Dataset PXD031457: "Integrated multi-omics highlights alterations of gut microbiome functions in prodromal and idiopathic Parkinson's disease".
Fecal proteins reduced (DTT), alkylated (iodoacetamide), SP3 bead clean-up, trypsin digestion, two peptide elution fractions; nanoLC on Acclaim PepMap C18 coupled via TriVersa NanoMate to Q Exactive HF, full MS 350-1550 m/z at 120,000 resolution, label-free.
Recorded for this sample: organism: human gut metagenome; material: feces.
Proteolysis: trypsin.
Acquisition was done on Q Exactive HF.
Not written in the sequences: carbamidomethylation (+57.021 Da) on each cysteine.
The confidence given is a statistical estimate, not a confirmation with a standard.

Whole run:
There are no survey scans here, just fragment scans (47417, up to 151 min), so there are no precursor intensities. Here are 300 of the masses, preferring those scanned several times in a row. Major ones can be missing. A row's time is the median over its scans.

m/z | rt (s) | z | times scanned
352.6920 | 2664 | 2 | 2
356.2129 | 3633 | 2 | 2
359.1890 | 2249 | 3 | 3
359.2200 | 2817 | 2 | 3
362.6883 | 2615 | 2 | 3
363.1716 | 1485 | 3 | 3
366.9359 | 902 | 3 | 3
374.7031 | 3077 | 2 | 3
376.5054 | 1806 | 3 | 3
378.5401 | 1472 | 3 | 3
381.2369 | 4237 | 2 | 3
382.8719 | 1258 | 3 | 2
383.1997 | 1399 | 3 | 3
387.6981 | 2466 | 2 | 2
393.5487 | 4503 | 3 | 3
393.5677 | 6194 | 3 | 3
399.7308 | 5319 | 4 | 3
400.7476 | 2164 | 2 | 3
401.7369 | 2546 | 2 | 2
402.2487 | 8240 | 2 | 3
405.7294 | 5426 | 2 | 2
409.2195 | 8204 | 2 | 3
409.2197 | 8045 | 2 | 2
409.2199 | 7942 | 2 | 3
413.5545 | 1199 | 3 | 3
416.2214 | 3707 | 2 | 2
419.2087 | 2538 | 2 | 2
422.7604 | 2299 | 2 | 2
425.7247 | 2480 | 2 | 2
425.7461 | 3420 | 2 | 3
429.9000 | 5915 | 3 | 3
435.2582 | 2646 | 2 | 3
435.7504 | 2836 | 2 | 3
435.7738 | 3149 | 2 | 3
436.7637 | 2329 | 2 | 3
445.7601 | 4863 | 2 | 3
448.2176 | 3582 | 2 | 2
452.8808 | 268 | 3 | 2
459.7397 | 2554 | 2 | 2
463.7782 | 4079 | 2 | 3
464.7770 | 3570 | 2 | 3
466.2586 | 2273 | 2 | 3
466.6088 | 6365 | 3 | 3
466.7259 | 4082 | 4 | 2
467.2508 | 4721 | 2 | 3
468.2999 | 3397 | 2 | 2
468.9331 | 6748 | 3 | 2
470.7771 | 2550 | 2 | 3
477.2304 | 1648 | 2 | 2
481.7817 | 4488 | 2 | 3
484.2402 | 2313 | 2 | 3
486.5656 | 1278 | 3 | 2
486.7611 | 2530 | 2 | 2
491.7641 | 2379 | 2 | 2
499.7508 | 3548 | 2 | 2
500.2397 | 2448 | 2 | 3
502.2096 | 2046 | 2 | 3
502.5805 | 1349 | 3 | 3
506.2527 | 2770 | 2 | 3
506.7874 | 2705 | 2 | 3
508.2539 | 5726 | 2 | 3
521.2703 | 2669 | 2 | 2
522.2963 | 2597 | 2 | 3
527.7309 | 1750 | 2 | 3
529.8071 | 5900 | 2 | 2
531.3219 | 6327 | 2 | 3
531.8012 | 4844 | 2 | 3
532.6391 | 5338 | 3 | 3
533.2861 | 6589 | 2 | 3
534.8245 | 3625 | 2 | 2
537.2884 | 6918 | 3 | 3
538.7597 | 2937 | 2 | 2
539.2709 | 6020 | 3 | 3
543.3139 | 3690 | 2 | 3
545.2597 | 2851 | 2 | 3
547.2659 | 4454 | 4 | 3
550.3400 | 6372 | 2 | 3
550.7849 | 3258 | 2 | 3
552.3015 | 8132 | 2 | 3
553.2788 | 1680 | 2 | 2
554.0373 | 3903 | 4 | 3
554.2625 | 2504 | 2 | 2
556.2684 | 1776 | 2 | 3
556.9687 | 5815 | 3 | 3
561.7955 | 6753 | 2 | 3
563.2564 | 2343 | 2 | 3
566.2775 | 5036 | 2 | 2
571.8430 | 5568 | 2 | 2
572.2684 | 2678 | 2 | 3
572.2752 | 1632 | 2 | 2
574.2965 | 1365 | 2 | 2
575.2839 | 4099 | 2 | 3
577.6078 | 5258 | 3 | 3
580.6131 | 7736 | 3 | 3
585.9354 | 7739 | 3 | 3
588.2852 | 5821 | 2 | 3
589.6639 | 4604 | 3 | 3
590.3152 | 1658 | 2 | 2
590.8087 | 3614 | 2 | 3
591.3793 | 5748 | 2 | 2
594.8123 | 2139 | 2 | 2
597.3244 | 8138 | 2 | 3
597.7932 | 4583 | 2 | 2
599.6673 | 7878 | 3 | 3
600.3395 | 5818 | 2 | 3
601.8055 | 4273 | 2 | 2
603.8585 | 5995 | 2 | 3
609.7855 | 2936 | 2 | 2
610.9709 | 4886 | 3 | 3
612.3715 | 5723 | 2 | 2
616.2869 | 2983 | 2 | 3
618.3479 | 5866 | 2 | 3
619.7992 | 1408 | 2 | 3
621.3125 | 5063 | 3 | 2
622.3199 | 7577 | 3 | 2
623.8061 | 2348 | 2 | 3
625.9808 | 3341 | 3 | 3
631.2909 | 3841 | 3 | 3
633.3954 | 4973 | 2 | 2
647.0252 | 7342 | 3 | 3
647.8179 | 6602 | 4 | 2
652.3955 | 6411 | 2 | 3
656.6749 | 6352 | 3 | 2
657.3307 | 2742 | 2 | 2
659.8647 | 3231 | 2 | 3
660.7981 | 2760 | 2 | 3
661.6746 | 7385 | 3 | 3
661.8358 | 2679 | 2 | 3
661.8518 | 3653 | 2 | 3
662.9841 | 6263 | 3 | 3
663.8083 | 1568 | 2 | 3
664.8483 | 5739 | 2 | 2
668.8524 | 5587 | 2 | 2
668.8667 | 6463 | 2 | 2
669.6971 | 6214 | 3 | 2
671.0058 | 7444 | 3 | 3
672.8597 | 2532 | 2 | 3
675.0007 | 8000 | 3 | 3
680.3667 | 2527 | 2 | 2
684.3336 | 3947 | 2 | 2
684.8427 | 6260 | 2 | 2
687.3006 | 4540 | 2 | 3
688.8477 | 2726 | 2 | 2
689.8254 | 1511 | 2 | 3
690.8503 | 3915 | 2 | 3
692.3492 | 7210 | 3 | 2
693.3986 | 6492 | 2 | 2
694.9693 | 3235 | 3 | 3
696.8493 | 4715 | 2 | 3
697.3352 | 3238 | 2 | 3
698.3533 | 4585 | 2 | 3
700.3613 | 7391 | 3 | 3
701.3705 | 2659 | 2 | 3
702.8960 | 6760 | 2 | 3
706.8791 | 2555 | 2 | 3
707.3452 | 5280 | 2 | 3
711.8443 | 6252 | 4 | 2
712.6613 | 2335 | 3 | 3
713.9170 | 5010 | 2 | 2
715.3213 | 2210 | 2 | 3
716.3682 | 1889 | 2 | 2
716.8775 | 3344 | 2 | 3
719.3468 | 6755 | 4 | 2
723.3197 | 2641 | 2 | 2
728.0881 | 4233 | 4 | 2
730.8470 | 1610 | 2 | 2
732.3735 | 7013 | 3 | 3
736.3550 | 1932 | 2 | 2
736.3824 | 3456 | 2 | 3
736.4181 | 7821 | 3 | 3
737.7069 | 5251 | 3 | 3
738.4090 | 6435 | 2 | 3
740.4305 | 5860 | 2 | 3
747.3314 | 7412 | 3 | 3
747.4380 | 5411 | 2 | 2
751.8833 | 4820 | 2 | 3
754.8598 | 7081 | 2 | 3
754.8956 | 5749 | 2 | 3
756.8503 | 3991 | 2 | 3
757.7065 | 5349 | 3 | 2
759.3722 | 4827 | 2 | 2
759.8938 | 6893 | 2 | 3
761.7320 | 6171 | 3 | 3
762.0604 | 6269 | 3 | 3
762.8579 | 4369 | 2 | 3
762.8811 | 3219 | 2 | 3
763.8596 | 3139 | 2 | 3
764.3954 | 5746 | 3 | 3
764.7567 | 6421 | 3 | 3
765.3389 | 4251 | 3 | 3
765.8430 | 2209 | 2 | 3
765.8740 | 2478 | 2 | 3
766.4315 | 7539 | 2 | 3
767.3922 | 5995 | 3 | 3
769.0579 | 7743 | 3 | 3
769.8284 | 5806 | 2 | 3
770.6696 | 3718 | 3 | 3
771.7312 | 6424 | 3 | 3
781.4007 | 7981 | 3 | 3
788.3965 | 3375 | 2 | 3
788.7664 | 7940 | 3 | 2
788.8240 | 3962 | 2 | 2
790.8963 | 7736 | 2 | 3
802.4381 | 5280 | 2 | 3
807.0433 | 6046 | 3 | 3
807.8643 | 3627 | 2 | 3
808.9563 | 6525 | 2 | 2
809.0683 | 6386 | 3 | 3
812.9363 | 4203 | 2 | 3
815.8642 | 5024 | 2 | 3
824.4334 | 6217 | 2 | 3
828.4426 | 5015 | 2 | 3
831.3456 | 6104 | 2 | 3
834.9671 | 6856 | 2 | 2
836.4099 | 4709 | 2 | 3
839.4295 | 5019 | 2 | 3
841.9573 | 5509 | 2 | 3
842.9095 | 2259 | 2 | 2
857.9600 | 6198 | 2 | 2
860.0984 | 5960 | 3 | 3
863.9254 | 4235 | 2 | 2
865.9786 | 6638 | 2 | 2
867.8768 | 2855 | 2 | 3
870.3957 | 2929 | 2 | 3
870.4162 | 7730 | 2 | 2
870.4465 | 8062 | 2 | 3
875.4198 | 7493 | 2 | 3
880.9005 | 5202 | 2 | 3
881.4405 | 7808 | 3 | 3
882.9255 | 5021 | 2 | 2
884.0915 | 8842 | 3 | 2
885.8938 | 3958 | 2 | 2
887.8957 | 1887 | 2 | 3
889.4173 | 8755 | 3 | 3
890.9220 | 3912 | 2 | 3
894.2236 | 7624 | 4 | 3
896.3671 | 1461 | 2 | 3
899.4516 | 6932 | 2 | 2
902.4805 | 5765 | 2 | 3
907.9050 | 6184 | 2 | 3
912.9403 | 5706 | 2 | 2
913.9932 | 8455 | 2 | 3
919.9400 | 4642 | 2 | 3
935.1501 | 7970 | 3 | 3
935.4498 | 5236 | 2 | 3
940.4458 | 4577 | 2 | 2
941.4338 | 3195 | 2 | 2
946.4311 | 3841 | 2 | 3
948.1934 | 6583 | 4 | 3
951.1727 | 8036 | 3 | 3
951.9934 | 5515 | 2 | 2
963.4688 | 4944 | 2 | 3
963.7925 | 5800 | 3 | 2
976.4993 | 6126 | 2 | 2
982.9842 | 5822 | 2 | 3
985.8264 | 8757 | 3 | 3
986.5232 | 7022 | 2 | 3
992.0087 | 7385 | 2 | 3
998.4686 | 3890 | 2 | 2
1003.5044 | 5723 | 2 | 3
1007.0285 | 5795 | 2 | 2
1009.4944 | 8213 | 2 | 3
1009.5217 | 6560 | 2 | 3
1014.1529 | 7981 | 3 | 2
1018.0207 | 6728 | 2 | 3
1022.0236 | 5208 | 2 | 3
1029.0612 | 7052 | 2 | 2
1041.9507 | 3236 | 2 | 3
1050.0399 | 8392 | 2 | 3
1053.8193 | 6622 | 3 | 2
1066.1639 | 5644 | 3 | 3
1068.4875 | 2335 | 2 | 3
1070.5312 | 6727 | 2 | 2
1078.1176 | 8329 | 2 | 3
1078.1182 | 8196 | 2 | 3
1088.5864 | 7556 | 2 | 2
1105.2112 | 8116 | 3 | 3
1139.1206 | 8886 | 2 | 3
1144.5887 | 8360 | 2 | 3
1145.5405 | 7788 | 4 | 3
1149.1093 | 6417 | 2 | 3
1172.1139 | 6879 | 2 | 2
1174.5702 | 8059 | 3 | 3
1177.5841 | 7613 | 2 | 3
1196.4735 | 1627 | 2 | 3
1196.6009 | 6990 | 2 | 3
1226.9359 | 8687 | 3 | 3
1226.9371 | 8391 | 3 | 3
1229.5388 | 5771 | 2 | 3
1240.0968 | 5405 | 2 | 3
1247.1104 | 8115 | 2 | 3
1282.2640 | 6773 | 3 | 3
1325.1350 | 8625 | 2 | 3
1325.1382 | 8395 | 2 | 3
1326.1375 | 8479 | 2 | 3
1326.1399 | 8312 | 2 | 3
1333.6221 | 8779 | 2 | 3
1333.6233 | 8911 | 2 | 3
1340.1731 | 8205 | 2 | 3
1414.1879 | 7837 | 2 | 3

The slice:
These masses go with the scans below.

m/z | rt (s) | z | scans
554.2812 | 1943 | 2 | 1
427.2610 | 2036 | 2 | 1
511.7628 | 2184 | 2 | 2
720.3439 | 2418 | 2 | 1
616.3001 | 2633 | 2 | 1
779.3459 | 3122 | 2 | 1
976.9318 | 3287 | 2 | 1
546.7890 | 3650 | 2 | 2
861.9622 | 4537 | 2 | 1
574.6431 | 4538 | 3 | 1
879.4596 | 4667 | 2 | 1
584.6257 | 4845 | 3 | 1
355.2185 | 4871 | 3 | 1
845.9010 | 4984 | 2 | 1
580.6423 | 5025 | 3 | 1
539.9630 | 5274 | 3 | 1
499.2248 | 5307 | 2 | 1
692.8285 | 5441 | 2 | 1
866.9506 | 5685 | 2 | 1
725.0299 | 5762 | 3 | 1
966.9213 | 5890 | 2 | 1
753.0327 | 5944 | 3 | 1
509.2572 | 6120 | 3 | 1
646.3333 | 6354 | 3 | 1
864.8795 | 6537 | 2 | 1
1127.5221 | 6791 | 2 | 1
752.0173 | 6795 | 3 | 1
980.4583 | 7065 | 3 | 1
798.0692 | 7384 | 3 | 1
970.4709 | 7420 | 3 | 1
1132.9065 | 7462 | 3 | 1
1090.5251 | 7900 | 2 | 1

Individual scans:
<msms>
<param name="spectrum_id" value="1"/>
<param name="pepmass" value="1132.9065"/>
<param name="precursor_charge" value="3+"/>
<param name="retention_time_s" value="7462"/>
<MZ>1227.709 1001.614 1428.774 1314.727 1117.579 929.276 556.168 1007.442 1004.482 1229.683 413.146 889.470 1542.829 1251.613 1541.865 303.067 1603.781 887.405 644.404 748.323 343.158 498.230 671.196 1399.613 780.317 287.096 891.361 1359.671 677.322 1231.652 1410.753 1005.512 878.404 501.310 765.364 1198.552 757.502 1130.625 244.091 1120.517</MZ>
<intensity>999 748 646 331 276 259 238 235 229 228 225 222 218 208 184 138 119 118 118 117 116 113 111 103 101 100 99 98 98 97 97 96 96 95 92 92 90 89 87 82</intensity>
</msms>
Marked peaks: 644.404: y6, 757.502: y7, 1001.614: y9, 501.310: y9++, 1227.709: y11, 1314.727: y12, 1428.774: y13, 1541.865: y14, 287.096: b3, 748.323: b7, 1410.753: y13-H2O, 244.091: int QD, 343.158: int DNI
Peptide matches:
- DGNYANLVQGHDNIQDVINSPEPFLSVLIGR selected as M+2 (confidence 85%)

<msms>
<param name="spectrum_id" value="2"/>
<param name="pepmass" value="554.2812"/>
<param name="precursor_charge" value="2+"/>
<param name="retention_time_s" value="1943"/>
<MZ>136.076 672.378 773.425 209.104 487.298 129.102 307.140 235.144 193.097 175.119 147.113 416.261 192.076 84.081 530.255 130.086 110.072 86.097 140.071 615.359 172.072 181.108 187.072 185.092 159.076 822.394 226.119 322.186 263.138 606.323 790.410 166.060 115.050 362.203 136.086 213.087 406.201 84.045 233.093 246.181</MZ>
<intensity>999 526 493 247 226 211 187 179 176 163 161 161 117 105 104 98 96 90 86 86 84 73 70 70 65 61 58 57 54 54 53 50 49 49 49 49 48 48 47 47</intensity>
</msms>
Marked peaks: 175.119: y1, 416.261: y4, 487.298: y5, 615.359: y6, 672.378: y7, 773.425: y8, 115.050: b2, 172.072: b3, 159.076: int TG, 84.045: Q-NH3 immonium, 86.097: L/I immonium, 136.076: Y immonium
Peptide matches:
- GGGYTGQAGAIR (confidence 99%)

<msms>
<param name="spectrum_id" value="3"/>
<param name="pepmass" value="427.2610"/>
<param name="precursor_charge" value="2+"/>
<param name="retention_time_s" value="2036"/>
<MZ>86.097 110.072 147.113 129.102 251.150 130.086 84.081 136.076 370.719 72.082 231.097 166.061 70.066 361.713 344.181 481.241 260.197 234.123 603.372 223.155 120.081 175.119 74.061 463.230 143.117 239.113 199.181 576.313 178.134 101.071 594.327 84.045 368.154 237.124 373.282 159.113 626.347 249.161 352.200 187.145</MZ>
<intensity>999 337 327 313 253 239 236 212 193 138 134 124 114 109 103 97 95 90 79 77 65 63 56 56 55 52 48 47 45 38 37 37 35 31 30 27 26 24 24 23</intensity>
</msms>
Marked peaks: 147.113: y1, 260.197: y2, 373.282: y3, 603.372: y5, 370.719: y6++, 251.150: b2, 352.200: b3, 481.241: b4, 594.327: b5, 129.102: y1-H2O, 130.086: y1-NH3, 361.713: y6-H2O++, 463.230: b4-H2O, 576.313: b5-H2O, 223.155: a2, 231.097: int TE, 239.113: int HT, 344.181: int TEI, 368.154: int HTE, 74.061: T immonium, 84.045: E-H2O immonium, 84.081: K-NH3 immonium, 86.097: L/I immonium, 110.072: H immonium
Peptide matches:
- LHTEILK (confidence 65%)
- HIETILK (confidence 30%)

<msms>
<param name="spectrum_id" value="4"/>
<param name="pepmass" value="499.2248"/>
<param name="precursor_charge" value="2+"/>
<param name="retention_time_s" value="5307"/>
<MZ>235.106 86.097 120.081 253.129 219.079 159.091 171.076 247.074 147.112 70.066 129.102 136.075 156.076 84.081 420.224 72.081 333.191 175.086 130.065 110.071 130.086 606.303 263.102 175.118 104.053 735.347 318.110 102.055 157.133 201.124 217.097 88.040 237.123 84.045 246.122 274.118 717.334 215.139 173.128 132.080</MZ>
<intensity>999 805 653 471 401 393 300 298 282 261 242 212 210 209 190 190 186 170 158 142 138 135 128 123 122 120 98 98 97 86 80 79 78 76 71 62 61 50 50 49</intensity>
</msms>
Marked peaks: 147.112: y1, 333.191: y2, 420.224: y3, 606.303: y4, 735.347: y5, 263.102: b2, 129.102: y1-H2O, 130.086: y1-NH3, 717.334: y5-H2O, 88.040: a1, 235.106: a2, 84.045: E-H2O immonium, 84.081: K-NH3 immonium, 102.055: E immonium, 120.081: F immonium, 159.091: W immonium
Peptide matches:
- DFEWSWK (confidence 90%)

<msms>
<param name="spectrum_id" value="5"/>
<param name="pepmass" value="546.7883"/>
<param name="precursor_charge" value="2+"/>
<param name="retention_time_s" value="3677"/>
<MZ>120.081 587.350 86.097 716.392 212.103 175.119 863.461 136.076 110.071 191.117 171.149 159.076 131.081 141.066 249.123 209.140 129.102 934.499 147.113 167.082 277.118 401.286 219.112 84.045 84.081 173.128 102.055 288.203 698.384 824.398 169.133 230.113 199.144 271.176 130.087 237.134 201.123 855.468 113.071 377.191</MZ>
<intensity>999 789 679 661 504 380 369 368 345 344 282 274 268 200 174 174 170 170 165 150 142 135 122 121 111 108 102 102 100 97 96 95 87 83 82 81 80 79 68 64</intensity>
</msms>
Marked peaks: 175.119: y1, 288.203: y2, 401.286: y3, 587.350: y5, 716.392: y6, 863.461: y7, 934.499: y8, 159.076: b2, 230.113: b3, 271.176: y2-NH3, 698.384: y6-H2O, 141.066: b2-H2O, 212.103: b3-H2O, 131.081: a2, 191.117: int AF-CO, 219.112: int AF, 249.123: int FE-CO, 277.118: int FE, 84.045: E-H2O immonium, 86.097: L/I immonium, 102.055: E immonium, 120.081: F immonium
Peptide matches:
- ASAFEGEIIR (confidence 99%)

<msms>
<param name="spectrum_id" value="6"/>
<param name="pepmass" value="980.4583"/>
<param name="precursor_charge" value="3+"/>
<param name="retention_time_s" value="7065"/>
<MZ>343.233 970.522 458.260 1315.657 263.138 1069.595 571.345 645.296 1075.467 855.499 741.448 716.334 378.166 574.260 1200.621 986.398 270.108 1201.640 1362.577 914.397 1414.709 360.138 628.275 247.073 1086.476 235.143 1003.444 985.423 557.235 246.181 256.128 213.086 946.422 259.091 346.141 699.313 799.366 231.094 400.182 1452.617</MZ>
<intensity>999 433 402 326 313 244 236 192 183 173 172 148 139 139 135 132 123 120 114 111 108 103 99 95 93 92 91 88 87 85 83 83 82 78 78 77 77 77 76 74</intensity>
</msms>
Marked peaks: 246.181: y2, 343.233: y3, 458.260: y4, 571.345: y5, 741.448: y7, 855.499: y8, 970.522: y9, 1069.595: y10, 1200.621: y11, 1315.657: y12, 1414.709: y13, 1003.444: b11, 1362.577: b14, 270.108: b3-H2O, 914.397: b10-H2O, 985.423: b11-H2O, 1086.476: b12-H2O, 213.086: int DP, 235.143: int YV-CO, 247.073: int DM, 256.128: int SAP, 259.091: int EE, 263.138: int YV, 346.141: int VDM, 360.138: int TEE, 378.166: int YVD, 400.182: int DNGI, 574.260: int PGTGFN
Peptide matches:
- ESAPGTGFNAATEEYVDMVDNGILDPVK (confidence 90%)

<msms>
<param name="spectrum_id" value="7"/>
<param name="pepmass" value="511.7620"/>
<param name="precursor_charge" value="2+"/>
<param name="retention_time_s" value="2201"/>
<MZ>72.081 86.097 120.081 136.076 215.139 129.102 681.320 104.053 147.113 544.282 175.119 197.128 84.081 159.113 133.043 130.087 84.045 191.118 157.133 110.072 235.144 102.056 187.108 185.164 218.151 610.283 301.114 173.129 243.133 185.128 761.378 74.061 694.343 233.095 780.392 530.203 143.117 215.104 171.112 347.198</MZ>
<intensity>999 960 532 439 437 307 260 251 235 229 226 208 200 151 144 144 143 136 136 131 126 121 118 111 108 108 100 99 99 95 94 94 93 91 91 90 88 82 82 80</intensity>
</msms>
Marked peaks: 147.113: y1, 218.151: y2, 610.283: y5, 681.320: y6, 780.392: y7, 243.133: b2, 129.102: y1-H2O, 130.087: y1-NH3, 102.056: a1, 215.139: a2, 143.117: int VA-CO, 171.112: int VA, 301.114: int AND, 72.081: V immonium, 84.045: E-H2O immonium, 84.081: K-NH3 immonium, 86.097: L/I immonium, 136.076: Y immonium
Peptide matches:
- ELVANDYAK (confidence 85%)

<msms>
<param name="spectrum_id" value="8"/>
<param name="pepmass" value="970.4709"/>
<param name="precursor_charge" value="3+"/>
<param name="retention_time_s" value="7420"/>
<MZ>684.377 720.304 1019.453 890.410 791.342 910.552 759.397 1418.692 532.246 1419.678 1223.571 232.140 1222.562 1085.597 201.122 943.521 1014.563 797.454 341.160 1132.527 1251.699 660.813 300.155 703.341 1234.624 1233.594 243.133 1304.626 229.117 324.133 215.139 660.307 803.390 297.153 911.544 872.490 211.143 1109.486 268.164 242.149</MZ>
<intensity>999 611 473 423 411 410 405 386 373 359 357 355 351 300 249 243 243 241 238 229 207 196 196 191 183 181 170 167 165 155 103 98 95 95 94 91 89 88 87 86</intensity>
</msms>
Marked peaks: 232.140: y2, 532.246: y5, 720.304: y7, 791.342: y8, 890.410: y9, 1019.453: y10, 1132.527: y11, 1233.594: y12, 1304.626: y13, 211.143: b2, 703.341: b6, 1222.562: b11, 1418.692: b13, 201.122: int EV-CO, 215.139: int TL, 229.117: int EV, 242.149: int QL, 243.133: int LE, 300.155: int EVA, 1223.571: b11 13C
Peptide matches:
- IPSYNQLFSGDPVWATLEVAGMGQDGR selected as M+1 (confidence 99%)

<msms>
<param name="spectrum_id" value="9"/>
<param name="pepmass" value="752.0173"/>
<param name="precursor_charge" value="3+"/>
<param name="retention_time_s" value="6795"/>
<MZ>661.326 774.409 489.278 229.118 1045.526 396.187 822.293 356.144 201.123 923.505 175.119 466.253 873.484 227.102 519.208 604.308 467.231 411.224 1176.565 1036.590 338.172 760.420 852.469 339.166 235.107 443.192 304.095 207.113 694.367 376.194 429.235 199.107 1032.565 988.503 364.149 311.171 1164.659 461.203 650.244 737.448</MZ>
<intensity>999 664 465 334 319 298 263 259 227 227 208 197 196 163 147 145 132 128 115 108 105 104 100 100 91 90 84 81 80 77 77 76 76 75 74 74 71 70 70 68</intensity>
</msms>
Marked peaks: 175.119: y1, 376.194: y3, 489.278: y4, 604.308: y5, 661.326: y6, 774.409: y7, 873.484: y8, 988.503: y9, 1045.526: y10, 1176.565: y11, 229.118: b2, 429.235: b4, 411.224: b4-H2O, 201.123: a2, 199.107: int PE-CO, 227.102: int PE, 304.095: int MGD, 356.144: int PEE, 461.203: int EVTM, 519.208: int PEEY, 650.244: int PEEYM
Peptide matches:
- VEVTMPEEYMGDVIGDINSR (confidence 99%)

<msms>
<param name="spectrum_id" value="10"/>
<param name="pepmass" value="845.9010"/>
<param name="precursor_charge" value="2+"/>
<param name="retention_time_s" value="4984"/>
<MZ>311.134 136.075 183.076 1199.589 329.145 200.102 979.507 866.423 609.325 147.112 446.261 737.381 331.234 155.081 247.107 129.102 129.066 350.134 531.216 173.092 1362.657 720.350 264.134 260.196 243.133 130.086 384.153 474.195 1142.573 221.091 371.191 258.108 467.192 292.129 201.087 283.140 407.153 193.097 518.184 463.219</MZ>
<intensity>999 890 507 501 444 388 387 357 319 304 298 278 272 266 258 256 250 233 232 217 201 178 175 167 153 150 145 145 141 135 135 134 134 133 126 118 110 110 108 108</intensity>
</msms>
Marked peaks: 147.112: y1, 260.196: y2, 331.234: y3, 446.261: y4, 609.325: y5, 737.381: y6, 866.423: y7, 979.507: y8, 1142.573: y9, 1199.589: y10, 1362.657: y11, 201.087: b2, 329.145: b3, 129.102: y1-H2O, 130.086: y1-NH3, 720.350: y6-NH3, 183.076: b2-H2O, 311.134: b3-H2O, 474.195: b4-H2O, 531.216: b5-H2O, 173.092: a2, 193.097: int YG-CO, 200.102: int AQ, 221.091: int YG, 243.133: int LE, 258.108: int EQ, 264.134: int QY-CO, 292.129: int QY, 350.134: int YDA, 371.191: int LEQ, 384.153: int YGY, 407.153: int QYD, 463.219: int GYLE, 136.075: Y immonium
Peptide matches:
- EAQYGYLEQYDALK (confidence 99%)

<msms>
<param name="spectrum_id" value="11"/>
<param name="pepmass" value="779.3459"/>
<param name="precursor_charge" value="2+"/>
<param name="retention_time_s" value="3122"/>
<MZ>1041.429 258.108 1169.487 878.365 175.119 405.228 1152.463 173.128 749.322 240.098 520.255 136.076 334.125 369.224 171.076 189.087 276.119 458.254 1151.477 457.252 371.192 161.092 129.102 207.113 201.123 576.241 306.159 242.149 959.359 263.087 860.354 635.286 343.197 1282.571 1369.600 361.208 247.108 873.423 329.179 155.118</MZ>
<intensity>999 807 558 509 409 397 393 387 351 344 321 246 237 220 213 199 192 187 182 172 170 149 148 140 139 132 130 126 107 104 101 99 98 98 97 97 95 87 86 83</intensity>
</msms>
Marked peaks: 175.119: y1, 306.159: y2, 405.228: y3, 520.255: y4, 635.286: y5, 749.322: y6, 878.365: y7, 1041.429: y8, 1169.487: y9, 1282.571: y10, 1369.600: y11, 189.087: b2, 276.119: b3, 860.354: y7-H2O, 1151.477: y9-H2O, 1152.463: y9-NH3, 576.241: y9-H2O++, 171.076: b2-H2O, 258.108: b3-H2O, 371.192: b4-H2O, 161.092: a2, 173.128: int SI-CO, 201.123: int SI, 242.149: int IQ, 329.179: int SIQ, 136.076: Y immonium
Peptide matches:
- TSSIQYENDDVMR (confidence 99%)

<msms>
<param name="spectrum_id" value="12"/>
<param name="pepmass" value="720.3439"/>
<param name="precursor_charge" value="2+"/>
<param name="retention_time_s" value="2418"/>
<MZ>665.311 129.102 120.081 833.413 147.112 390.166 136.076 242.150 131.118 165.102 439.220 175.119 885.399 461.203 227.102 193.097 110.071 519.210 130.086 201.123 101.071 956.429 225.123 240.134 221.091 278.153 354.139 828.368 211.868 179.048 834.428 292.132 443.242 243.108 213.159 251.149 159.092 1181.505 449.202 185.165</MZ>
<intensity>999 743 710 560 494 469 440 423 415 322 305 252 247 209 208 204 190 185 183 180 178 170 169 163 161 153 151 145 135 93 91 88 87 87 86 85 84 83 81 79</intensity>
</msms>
Marked peaks: 147.112: y1, 439.220: y3, 665.311: y5, 828.368: y6, 885.399: y7, 956.429: y8, 242.150: b2, 129.102: y1-H2O, 130.086: y1-NH3, 1181.505: y10-NH3, 225.123: b2-NH3, 243.108: int NAG, 390.166: int YPE, 519.210: int PEYE, 101.071: Q immonium, 136.076: Y immonium
Peptide matches:
- LQQNAGYPEYEK (confidence 99%)

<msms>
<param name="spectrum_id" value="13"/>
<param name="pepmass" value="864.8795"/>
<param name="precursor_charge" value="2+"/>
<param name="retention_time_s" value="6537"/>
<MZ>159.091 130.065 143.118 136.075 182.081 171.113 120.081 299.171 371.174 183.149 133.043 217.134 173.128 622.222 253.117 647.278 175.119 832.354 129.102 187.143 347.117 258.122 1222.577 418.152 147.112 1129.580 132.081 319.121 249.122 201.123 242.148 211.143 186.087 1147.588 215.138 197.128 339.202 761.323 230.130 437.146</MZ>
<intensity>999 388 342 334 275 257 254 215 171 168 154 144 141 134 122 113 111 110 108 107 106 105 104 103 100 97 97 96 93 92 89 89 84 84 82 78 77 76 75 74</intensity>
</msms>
Marked peaks: 182.081: y1, 253.117: y2, 171.113: b2, 299.171: b3, 143.118: a2, 183.149: int PI-CO, 186.087: int NA, 211.143: int PI, 230.130: int WA-CO, 242.148: int IQ, 258.122: int WA, 319.121: int CW-CO, 339.202: int IQP, 347.117: int CW, 371.174: int PIC, 418.152: int ACW, 437.146: int CFE, 761.323: int PICFEN, 120.081: F immonium, 133.043: C(cam) immonium, 136.075: Y immonium, 159.091: W immonium
Peptide matches:
- GIQPICFENACWAY (confidence 55%)

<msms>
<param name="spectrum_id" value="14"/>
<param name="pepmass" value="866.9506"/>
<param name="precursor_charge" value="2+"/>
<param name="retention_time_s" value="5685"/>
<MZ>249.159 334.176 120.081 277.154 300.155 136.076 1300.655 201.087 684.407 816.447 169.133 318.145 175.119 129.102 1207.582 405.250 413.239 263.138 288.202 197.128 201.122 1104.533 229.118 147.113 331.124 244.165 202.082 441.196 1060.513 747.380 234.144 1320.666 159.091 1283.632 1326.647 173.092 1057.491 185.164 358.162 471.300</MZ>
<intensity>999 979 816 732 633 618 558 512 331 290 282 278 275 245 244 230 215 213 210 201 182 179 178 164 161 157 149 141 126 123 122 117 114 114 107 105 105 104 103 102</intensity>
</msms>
Marked peaks: 147.113: y1, 816.447: y8, 1060.513: y10, 1207.582: y11, 1320.666: y12, 201.087: b2, 300.155: b3, 413.239: b4, 129.102: y1-H2O, 173.092: a2, 120.081: F immonium
Peptide matches:
- AEVIIFDEPSAALTEK (confidence 90%)

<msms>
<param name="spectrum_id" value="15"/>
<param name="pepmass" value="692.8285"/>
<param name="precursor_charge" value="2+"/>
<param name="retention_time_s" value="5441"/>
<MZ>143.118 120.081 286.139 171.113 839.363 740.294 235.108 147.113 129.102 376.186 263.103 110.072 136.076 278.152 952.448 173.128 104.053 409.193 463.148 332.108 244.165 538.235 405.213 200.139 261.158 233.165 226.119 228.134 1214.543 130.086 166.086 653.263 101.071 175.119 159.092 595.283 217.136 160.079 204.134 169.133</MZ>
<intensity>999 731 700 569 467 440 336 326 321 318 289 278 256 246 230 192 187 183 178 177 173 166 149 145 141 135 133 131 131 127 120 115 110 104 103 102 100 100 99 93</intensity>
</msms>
Marked peaks: 147.113: y1, 278.152: y2, 409.193: y3, 538.235: y4, 653.263: y5, 740.294: y6, 839.363: y7, 952.448: y8, 1214.543: y10, 171.113: b2, 286.139: b3, 129.102: y1-H2O, 130.086: y1-NH3, 143.118: a2, 233.165: int FL-CO, 235.108: int DF-CO, 261.158: int FL, 263.103: int DF, 332.108: int SDE, 376.186: int DFL, 463.148: int SDEM, 104.053: M immonium, 120.081: F immonium
Peptide matches:
- AVDFLVSDEMMK (confidence 99%)

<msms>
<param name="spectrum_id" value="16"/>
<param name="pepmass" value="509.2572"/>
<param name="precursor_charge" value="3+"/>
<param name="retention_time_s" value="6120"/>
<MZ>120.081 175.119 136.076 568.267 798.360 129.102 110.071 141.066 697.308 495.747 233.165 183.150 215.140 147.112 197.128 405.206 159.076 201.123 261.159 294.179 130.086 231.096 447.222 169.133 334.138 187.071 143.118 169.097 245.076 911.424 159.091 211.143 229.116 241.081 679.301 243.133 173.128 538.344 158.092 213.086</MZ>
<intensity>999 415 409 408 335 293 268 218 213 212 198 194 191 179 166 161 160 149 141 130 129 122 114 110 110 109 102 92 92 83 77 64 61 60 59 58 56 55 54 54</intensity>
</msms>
Marked peaks: 175.119: y1, 405.206: y3, 568.267: y4, 697.308: y5, 798.360: y6, 187.071: b2, 334.138: b3, 447.222: b4, 158.092: y1-NH3, 679.301: y5-H2O, 495.747: y8-H2O++, 159.076: a2, 169.097: int AP, 183.150: int PL-CO, 197.128: int LT-H2O, 211.143: int PL, 213.086: int TE-H2O, 215.140: int LT, 231.096: int TE, 233.165: int FL-CO, 261.159: int FL, 120.081: F immonium, 136.076: Y immonium
Peptide matches:
- ADFLAPLTEYTER (confidence 99%)

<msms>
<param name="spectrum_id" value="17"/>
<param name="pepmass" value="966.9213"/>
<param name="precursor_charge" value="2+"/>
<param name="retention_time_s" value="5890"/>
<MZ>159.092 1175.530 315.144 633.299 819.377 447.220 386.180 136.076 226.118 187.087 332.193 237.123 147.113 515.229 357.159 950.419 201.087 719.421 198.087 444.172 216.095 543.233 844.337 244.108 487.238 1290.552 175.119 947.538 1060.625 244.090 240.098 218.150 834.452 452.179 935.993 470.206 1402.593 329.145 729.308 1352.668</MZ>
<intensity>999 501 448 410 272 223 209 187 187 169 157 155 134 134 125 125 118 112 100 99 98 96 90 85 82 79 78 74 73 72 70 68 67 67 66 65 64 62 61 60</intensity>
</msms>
Marked peaks: 147.113: y1, 218.150: y2, 332.193: y3, 447.220: y4, 633.299: y5, 819.377: y6, 950.419: y7, 1175.530: y9, 1290.552: y10, 315.144: b3, 386.180: b4, 515.229: b5, 201.087: int AE, 226.118: int PQ, 244.090: int QD, 244.108: int GW, 329.145: int AEQ, 357.159: int PQM, 444.172: int AEQD, 159.092: W immonium
Peptide matches:
- AGWAEQDPQMWWDNAK (confidence 99%)

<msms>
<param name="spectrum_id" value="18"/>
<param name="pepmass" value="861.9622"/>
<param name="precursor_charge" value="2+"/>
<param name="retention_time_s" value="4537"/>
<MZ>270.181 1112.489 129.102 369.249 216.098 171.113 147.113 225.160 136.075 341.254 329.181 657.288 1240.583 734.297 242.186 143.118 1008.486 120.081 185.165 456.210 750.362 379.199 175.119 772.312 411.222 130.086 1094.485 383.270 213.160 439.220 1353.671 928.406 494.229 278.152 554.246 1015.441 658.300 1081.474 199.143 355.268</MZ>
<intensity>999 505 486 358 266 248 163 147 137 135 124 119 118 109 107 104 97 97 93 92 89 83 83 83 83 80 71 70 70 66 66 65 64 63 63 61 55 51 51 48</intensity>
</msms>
Marked peaks: 147.113: y1, 278.152: y2, 379.199: y3, 494.229: y4, 657.288: y5, 772.312: y6, 928.406: y8, 1015.441: y9, 1112.489: y10, 1240.583: y11, 1353.671: y12, 171.113: b2, 270.181: b3, 369.249: b4, 129.102: y1-H2O, 130.086: y1-NH3, 1094.485: y10-H2O, 143.118: a2, 242.186: a3, 341.254: a4, 185.165: int LV-CO, 199.143: int VV, 213.160: int LV, 456.210: int PSGVD, 136.075: Y immonium
Peptide matches:
- GLVVIKPSGVDYDTMK selected as M+1 (confidence 99%)

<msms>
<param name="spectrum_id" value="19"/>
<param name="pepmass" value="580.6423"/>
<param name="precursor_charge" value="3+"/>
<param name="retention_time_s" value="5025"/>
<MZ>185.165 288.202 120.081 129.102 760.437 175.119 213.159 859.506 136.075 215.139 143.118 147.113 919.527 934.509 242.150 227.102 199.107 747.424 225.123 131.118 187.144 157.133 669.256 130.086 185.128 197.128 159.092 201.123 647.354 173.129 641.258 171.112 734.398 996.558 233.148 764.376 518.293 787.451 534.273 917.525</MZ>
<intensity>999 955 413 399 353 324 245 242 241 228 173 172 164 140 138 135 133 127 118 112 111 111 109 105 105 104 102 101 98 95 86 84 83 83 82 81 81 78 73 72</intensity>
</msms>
Marked peaks: 175.119: y1, 288.202: y2, 859.506: y7, 996.558: y8, 764.376: y14++, 213.159: b2, 185.165: a2
Peptide matches:
- LVSGGTDNHLMLVDLR (confidence 40%)
- IVSGGTDNHLMLVDLR (confidence 40%)

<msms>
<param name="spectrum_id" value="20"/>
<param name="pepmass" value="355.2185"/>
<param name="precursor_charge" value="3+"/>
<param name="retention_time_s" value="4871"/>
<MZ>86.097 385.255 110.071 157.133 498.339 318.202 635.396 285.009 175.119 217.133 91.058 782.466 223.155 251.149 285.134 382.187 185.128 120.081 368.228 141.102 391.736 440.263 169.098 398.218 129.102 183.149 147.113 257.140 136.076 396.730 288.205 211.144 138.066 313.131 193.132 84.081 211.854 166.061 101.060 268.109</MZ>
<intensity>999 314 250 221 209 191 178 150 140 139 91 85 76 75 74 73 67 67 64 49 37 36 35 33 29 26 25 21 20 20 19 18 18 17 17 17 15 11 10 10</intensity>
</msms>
Marked peaks: 175.119: y1, 288.205: y2, 385.255: y3, 193.132: y3++, 498.339: y4, 635.396: y5, 318.202: y5++, 782.466: y6, 391.736: y6++, 440.263: y7++, 185.128: b2, 368.228: y3-NH3, 157.133: a2, 141.102: int AP-CO, 169.098: int AP, 183.149: int LP-CO, 211.144: int LP, 223.155: int HL-CO, 251.149: int HL, 257.140: int FH-CO, 285.134: int FH, 382.187: int PFH, 398.218: int FHL, 86.097: L/I immonium, 110.071: H immonium, 120.081: F immonium
Peptide matches:
- IAPFHLPIR (confidence 99%)

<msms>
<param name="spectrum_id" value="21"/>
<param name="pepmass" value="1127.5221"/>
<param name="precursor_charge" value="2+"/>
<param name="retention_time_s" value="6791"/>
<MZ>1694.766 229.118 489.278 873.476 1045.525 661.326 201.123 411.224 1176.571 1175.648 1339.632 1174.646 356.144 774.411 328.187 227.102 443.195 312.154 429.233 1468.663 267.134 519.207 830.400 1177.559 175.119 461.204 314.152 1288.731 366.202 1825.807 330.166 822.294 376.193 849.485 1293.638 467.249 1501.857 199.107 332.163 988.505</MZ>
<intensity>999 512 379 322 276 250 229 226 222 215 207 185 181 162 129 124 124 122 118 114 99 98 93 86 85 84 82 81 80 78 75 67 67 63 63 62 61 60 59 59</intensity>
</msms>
The same neutral mass as scan 9, at another charge and at about the same time. Recurring here: that scan's y3, y4, y6, y7, y8, y9, y10 and y11.
Marked peaks: 175.119: y1, 376.193: y3, 489.278: y4, 661.326: y6, 774.411: y7, 873.476: y8, 988.505: y9, 1045.525: y10, 1176.571: y11, 1339.632: y12, 1468.663: y13, 1694.766: y15, 1825.807: y16, 229.118: b2, 328.187: b3, 429.233: b4, 411.224: b4-H2O, 201.123: a2, 199.107: int PE-CO, 227.102: int PE, 312.154: int EVT-H2O, 314.152: int VTM-H2O, 330.166: int EVT, 332.163: int VTM, 356.144: int PEE, 461.204: int EVTM, 519.207: int PEEY
Peptide matches:
- VEVTMPEEYMGDVIGDINSR (confidence 99%)

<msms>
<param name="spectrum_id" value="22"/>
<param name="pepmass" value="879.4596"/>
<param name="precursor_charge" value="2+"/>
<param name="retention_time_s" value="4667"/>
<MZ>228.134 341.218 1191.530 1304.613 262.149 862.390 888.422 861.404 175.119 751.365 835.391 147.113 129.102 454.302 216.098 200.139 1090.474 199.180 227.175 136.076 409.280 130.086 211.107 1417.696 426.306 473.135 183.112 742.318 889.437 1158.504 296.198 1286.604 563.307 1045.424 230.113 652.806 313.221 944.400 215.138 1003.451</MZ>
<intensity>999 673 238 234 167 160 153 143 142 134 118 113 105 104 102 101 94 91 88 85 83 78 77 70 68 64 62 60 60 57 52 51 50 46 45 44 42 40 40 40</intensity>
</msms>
Marked peaks: 147.113: y1, 563.307: y5, 751.365: y7, 888.422: y8, 1003.451: y9, 1090.474: y10, 1191.530: y11, 1304.613: y12, 652.806: y12++, 1417.696: y13, 228.134: b2, 341.218: b3, 454.302: b4, 129.102: y1-H2O, 130.086: y1-NH3, 1286.604: y12-H2O, 211.107: b2-NH3, 200.139: a2, 313.221: a3, 426.306: a4, 199.180: int LI-CO, 215.138: int IT, 227.175: int LI
Peptide matches:
- LNLIITSDHGMTTVDK (confidence 99%)

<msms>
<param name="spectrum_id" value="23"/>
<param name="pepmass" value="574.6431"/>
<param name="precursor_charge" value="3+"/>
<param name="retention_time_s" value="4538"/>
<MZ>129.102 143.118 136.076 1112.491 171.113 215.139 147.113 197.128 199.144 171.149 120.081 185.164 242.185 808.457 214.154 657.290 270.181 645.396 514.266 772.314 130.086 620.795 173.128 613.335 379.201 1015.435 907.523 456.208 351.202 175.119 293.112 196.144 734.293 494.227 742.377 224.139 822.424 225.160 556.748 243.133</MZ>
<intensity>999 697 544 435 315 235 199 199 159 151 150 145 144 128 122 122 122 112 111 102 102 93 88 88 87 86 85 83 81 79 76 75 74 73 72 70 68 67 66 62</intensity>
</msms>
Marked peaks: 147.113: y1, 379.201: y3, 494.227: y4, 657.290: y5, 772.314: y6, 1015.435: y9, 1112.491: y10, 556.748: y10++, 620.795: y11++, 171.113: b2, 270.181: b3, 129.102: y1-H2O, 130.086: y1-NH3, 143.118: a2, 242.185: a3, 171.149: int VV-CO, 199.144: int VV, 456.208: int PSGVD, 136.076: Y immonium
Peptide matches:
- GLVVIKPSGVDYDTMK (confidence 99%)

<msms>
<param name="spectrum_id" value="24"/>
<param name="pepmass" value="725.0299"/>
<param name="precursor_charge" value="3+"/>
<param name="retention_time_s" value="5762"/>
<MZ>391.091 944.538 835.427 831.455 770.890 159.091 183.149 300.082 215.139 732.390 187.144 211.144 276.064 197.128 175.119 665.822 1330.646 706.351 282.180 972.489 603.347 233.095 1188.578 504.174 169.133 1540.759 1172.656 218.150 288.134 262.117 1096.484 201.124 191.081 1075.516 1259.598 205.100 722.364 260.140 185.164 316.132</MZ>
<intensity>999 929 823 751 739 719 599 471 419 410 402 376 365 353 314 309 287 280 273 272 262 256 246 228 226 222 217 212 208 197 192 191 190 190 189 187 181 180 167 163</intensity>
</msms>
Marked peaks: 218.150: y2, 835.427: y8, 972.489: y9, 1259.598: y12, 1330.646: y13, 665.822: y13++, 722.364: y14++, 770.890: y15++, 215.139: b2, 201.124: y2-NH3, 197.128: b2-H2O, 187.144: a2, 282.180: int PIA, 159.091: W immonium
Peptide matches:
- LTMTWPIAATDHPSTANFAK (confidence 90%)

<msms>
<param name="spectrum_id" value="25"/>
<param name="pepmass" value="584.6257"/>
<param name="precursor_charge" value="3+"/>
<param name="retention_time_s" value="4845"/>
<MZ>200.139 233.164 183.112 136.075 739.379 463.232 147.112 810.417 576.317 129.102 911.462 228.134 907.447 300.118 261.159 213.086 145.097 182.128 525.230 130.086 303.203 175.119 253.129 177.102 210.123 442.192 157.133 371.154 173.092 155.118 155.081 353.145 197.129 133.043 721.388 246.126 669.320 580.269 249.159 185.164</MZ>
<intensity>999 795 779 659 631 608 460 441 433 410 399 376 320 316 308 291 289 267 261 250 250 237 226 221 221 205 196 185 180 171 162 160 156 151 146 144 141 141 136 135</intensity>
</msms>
Marked peaks: 147.112: y1, 303.203: y3, 463.232: y4, 576.317: y5, 739.379: y6, 810.417: y7, 911.462: y8, 228.134: b2, 669.320: b7, 129.102: y1-H2O, 130.086: y1-NH3, 210.123: b2-H2O, 580.269: b6-H2O, 200.139: a2, 145.097: int AT-CO, 155.081: int AT-H2O, 173.092: int AT, 197.129: int VP, 213.086: int PD, 300.118: int PDS, 371.154: int PDSA, 442.192: int PDSAA, 133.043: C(cam) immonium, 136.075: Y immonium
Peptide matches:
- QVPDSAATATAYLCGVK (confidence 99%)

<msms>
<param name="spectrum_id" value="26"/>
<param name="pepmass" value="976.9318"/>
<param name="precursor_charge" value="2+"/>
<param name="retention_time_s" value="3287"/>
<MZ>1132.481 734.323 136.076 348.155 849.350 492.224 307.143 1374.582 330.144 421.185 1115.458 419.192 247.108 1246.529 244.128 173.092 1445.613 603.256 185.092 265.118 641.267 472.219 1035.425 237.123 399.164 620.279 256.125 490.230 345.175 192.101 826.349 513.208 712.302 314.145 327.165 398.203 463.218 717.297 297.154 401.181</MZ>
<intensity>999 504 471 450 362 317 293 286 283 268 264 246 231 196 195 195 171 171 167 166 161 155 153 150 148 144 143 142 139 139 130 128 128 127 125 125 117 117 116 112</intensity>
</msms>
Marked peaks: 307.143: y2, 421.185: y3, 492.224: y4, 620.279: y5, 734.323: y6, 849.350: y7, 1035.425: y8, 1132.481: y9, 1246.529: y10, 1374.582: y12, 1445.613: y13, 265.118: b2, 603.256: y5-NH3, 717.297: y6-NH3, 1115.458: y9-NH3, 247.108: b2-H2O, 348.155: b3-H2O, 419.192: b4-H2O, 490.230: b5-H2O, 237.123: a2, 173.092: int TA, 244.128: int TAA, 314.145: int NQA, 345.175: int TTAA, 399.164: int PWD, 513.208: int NPWD, 641.267: int PWDNQ, 712.302: int PWDNQA, 136.076: Y immonium
Peptide matches:
- YTTAAAGANPWDNQANCK (confidence 99%)

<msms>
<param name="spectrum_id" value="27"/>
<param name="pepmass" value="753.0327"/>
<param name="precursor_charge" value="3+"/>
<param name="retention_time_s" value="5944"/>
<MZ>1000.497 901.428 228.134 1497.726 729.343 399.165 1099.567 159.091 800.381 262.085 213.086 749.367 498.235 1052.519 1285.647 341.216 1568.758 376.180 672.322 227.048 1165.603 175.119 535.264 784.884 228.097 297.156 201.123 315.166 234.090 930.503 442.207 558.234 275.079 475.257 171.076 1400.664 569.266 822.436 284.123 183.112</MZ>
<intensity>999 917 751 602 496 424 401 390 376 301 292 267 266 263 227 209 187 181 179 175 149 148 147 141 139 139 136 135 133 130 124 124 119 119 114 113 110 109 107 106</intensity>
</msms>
Marked peaks: 175.119: y1, 535.264: y4, 672.322: y5, 729.343: y6, 800.381: y7, 901.428: y8, 1000.497: y9, 1099.567: y10, 1285.647: y11, 1400.664: y12, 1497.726: y13, 749.367: y13++, 1568.758: y14, 784.884: y14++, 262.085: b2, 558.234: b6-H2O, 234.090: a2, 183.112: int SL-H2O, 201.123: int SL, 213.086: int PD, 275.079: int CGG, 284.123: int APD, 315.166: int GGSL, 399.165: int PDW, 498.235: int PDWV, 159.091: W immonium
Peptide matches:
- TCGGSLIAPDWVVTAGHCISR (confidence 99%)

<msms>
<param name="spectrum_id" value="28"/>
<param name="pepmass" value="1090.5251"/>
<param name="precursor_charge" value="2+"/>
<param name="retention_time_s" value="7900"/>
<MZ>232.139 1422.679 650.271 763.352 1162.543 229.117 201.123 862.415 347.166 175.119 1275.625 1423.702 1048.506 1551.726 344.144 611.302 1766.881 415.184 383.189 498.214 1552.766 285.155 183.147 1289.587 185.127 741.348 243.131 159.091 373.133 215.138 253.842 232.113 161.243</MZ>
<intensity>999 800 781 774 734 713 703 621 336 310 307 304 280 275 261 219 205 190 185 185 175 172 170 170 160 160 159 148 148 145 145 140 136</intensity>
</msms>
Marked peaks: 175.119: y1, 232.139: y2, 347.166: y3, 650.271: y6, 763.352: y7, 862.415: y8, 1048.506: y9, 1162.543: y10, 1275.625: y11, 1422.679: y12, 1551.726: y13, 229.117: b2, 344.144: b3, 415.184: b4, 498.214: b5-H2O, 611.302: b6-H2O, 201.123: a2, 215.138: int TL, 243.131: int LE, 159.091: W immonium
Peptide matches:
- DIDATLEFLNWVITSDDGR (confidence 99%)

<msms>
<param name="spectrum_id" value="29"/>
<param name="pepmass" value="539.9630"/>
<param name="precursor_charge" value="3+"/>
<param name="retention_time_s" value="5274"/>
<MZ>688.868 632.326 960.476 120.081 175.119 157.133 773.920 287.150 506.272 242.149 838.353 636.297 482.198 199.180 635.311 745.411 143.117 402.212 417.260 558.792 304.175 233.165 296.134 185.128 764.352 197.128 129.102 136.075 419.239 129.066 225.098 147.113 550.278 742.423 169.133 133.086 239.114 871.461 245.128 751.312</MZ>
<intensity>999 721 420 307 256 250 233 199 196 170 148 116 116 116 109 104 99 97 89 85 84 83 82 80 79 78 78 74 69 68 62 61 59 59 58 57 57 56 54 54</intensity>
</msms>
Marked peaks: 175.119: y1, 419.239: y3, 506.272: y4, 635.311: y5, 764.352: y6, 960.476: y8, 558.792: y9++, 632.326: y10++, 688.868: y11++, 745.411: y12++, 773.920: y13++, 129.066: b2, 242.149: b3, 304.175: y2-H2O, 402.212: y3-NH3, 245.128: y4-NH3++, 550.278: y9-NH3++, 169.133: int PV-CO, 197.128: int PV, 417.260: int IFR, 120.081: F immonium
Peptide matches:
- AGIIFRPVEESPFR (confidence 99%)

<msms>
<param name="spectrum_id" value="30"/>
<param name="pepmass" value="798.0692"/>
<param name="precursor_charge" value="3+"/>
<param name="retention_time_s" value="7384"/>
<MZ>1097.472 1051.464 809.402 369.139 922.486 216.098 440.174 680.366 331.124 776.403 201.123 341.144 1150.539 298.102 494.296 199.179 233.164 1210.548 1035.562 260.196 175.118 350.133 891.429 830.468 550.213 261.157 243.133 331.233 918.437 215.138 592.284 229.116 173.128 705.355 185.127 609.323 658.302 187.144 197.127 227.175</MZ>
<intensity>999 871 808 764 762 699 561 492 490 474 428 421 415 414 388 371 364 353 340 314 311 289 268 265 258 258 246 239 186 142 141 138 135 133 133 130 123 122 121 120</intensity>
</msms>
Marked peaks: -
Peptide matches: no confident match

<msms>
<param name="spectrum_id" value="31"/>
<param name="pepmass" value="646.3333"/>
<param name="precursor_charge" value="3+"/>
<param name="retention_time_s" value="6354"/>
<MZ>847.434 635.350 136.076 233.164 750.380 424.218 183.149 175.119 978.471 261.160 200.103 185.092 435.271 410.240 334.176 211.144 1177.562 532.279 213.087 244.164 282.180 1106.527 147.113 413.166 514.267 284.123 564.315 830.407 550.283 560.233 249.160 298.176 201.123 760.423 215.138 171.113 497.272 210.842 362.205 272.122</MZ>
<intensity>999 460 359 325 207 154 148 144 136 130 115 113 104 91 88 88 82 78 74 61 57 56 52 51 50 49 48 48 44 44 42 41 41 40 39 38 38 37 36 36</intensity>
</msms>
Marked peaks: 175.119: y1, 435.271: y3, 564.315: y4, 635.350: y5, 750.380: y6, 847.434: y7, 424.218: y7++, 978.471: y8, 1106.527: y9, 1177.562: y10, 261.160: b2, 362.205: b3, 550.283: b5, 760.423: b7, 830.407: y7-NH3, 532.279: b5-H2O, 233.164: a2, 183.149: int PI-CO, 185.092: int SP, 200.103: int AQ, 211.144: int PI, 213.087: int PD, 215.138: int IT, 282.180: int PIA, 284.123: int PDA, 298.176: int SPI, 410.240: int PIAQ, 413.166: int PDAE, 560.233: int PDAEF
Peptide matches:
- FITTSPIAQMPDAEFIR (confidence 99%)

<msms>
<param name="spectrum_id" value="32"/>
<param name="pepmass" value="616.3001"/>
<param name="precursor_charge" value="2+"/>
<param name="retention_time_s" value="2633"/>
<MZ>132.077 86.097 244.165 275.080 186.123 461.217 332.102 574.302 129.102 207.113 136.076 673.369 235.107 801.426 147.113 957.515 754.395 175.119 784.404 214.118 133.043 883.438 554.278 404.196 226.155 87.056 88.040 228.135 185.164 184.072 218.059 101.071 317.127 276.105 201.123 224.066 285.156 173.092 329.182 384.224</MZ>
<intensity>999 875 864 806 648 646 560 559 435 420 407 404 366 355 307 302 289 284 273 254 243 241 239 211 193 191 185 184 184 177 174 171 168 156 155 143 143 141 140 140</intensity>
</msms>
Marked peaks: 147.113: y1, 244.165: y2, 404.196: y3, 461.217: y4, 574.302: y5, 673.369: y6, 801.426: y7, 957.515: y9, 275.080: b2, 332.102: b3, 129.102: y1-H2O, 226.155: y2-H2O, 784.404: y7-NH3, 87.056: a1, 218.059: int CG, 228.135: int VQ, 285.156: int GVQ, 317.127: int CGV, 384.224: int GVQV, 86.097: L/I immonium, 101.071: Q immonium, 133.043: C(cam) immonium
Peptide matches:
- NCGVQVIGCPK (confidence 99%)

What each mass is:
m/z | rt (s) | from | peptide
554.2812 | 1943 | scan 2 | GGGYTGQAGAIR
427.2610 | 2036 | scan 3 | LHTEILK (uncertain)
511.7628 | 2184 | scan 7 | ELVANDYAK
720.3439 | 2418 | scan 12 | LQQNAGYPEYEK
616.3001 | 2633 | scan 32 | NCGVQVIGCPK
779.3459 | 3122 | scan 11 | TSSIQYENDDVMR
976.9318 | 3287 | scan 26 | YTTAAAGANPWDNQANCK
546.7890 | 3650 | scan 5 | ASAFEGEIIR
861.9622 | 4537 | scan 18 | GLVVIKPSGVDYDTMK selected as M+1
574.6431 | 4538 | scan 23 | GLVVIKPSGVDYDTMK
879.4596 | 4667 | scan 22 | LNLIITSDHGMTTVDK
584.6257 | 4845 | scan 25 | QVPDSAATATAYLCGVK
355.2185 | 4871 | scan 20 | IAPFHLPIR
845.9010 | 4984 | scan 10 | EAQYGYLEQYDALK
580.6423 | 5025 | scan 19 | LVSGGTDNHLMLVDLR (only a guess)
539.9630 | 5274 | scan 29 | AGIIFRPVEESPFR
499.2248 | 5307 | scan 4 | DFEWSWK
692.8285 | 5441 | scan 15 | AVDFLVSDEMMK
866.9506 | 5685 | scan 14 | AEVIIFDEPSAALTEK
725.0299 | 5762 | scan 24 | LTMTWPIAATDHPSTANFAK
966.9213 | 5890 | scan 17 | AGWAEQDPQMWWDNAK
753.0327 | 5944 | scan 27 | TCGGSLIAPDWVVTAGHCISR
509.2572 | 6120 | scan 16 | ADFLAPLTEYTER
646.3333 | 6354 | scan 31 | FITTSPIAQMPDAEFIR
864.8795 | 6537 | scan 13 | GIQPICFENACWAY (uncertain)
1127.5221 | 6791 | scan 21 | VEVTMPEEYMGDVIGDINSR
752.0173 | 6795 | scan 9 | VEVTMPEEYMGDVIGDINSR
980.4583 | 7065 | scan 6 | ESAPGTGFNAATEEYVDMVDNGILDPVK
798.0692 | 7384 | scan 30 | not assigned
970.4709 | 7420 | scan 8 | IPSYNQLFSGDPVWATLEVAGMGQDGR selected as M+1
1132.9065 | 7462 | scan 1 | DGNYANLVQGHDNIQDVINSPEPFLSVLIGR selected as M+2
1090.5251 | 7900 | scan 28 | DIDATLEFLNWVITSDDGR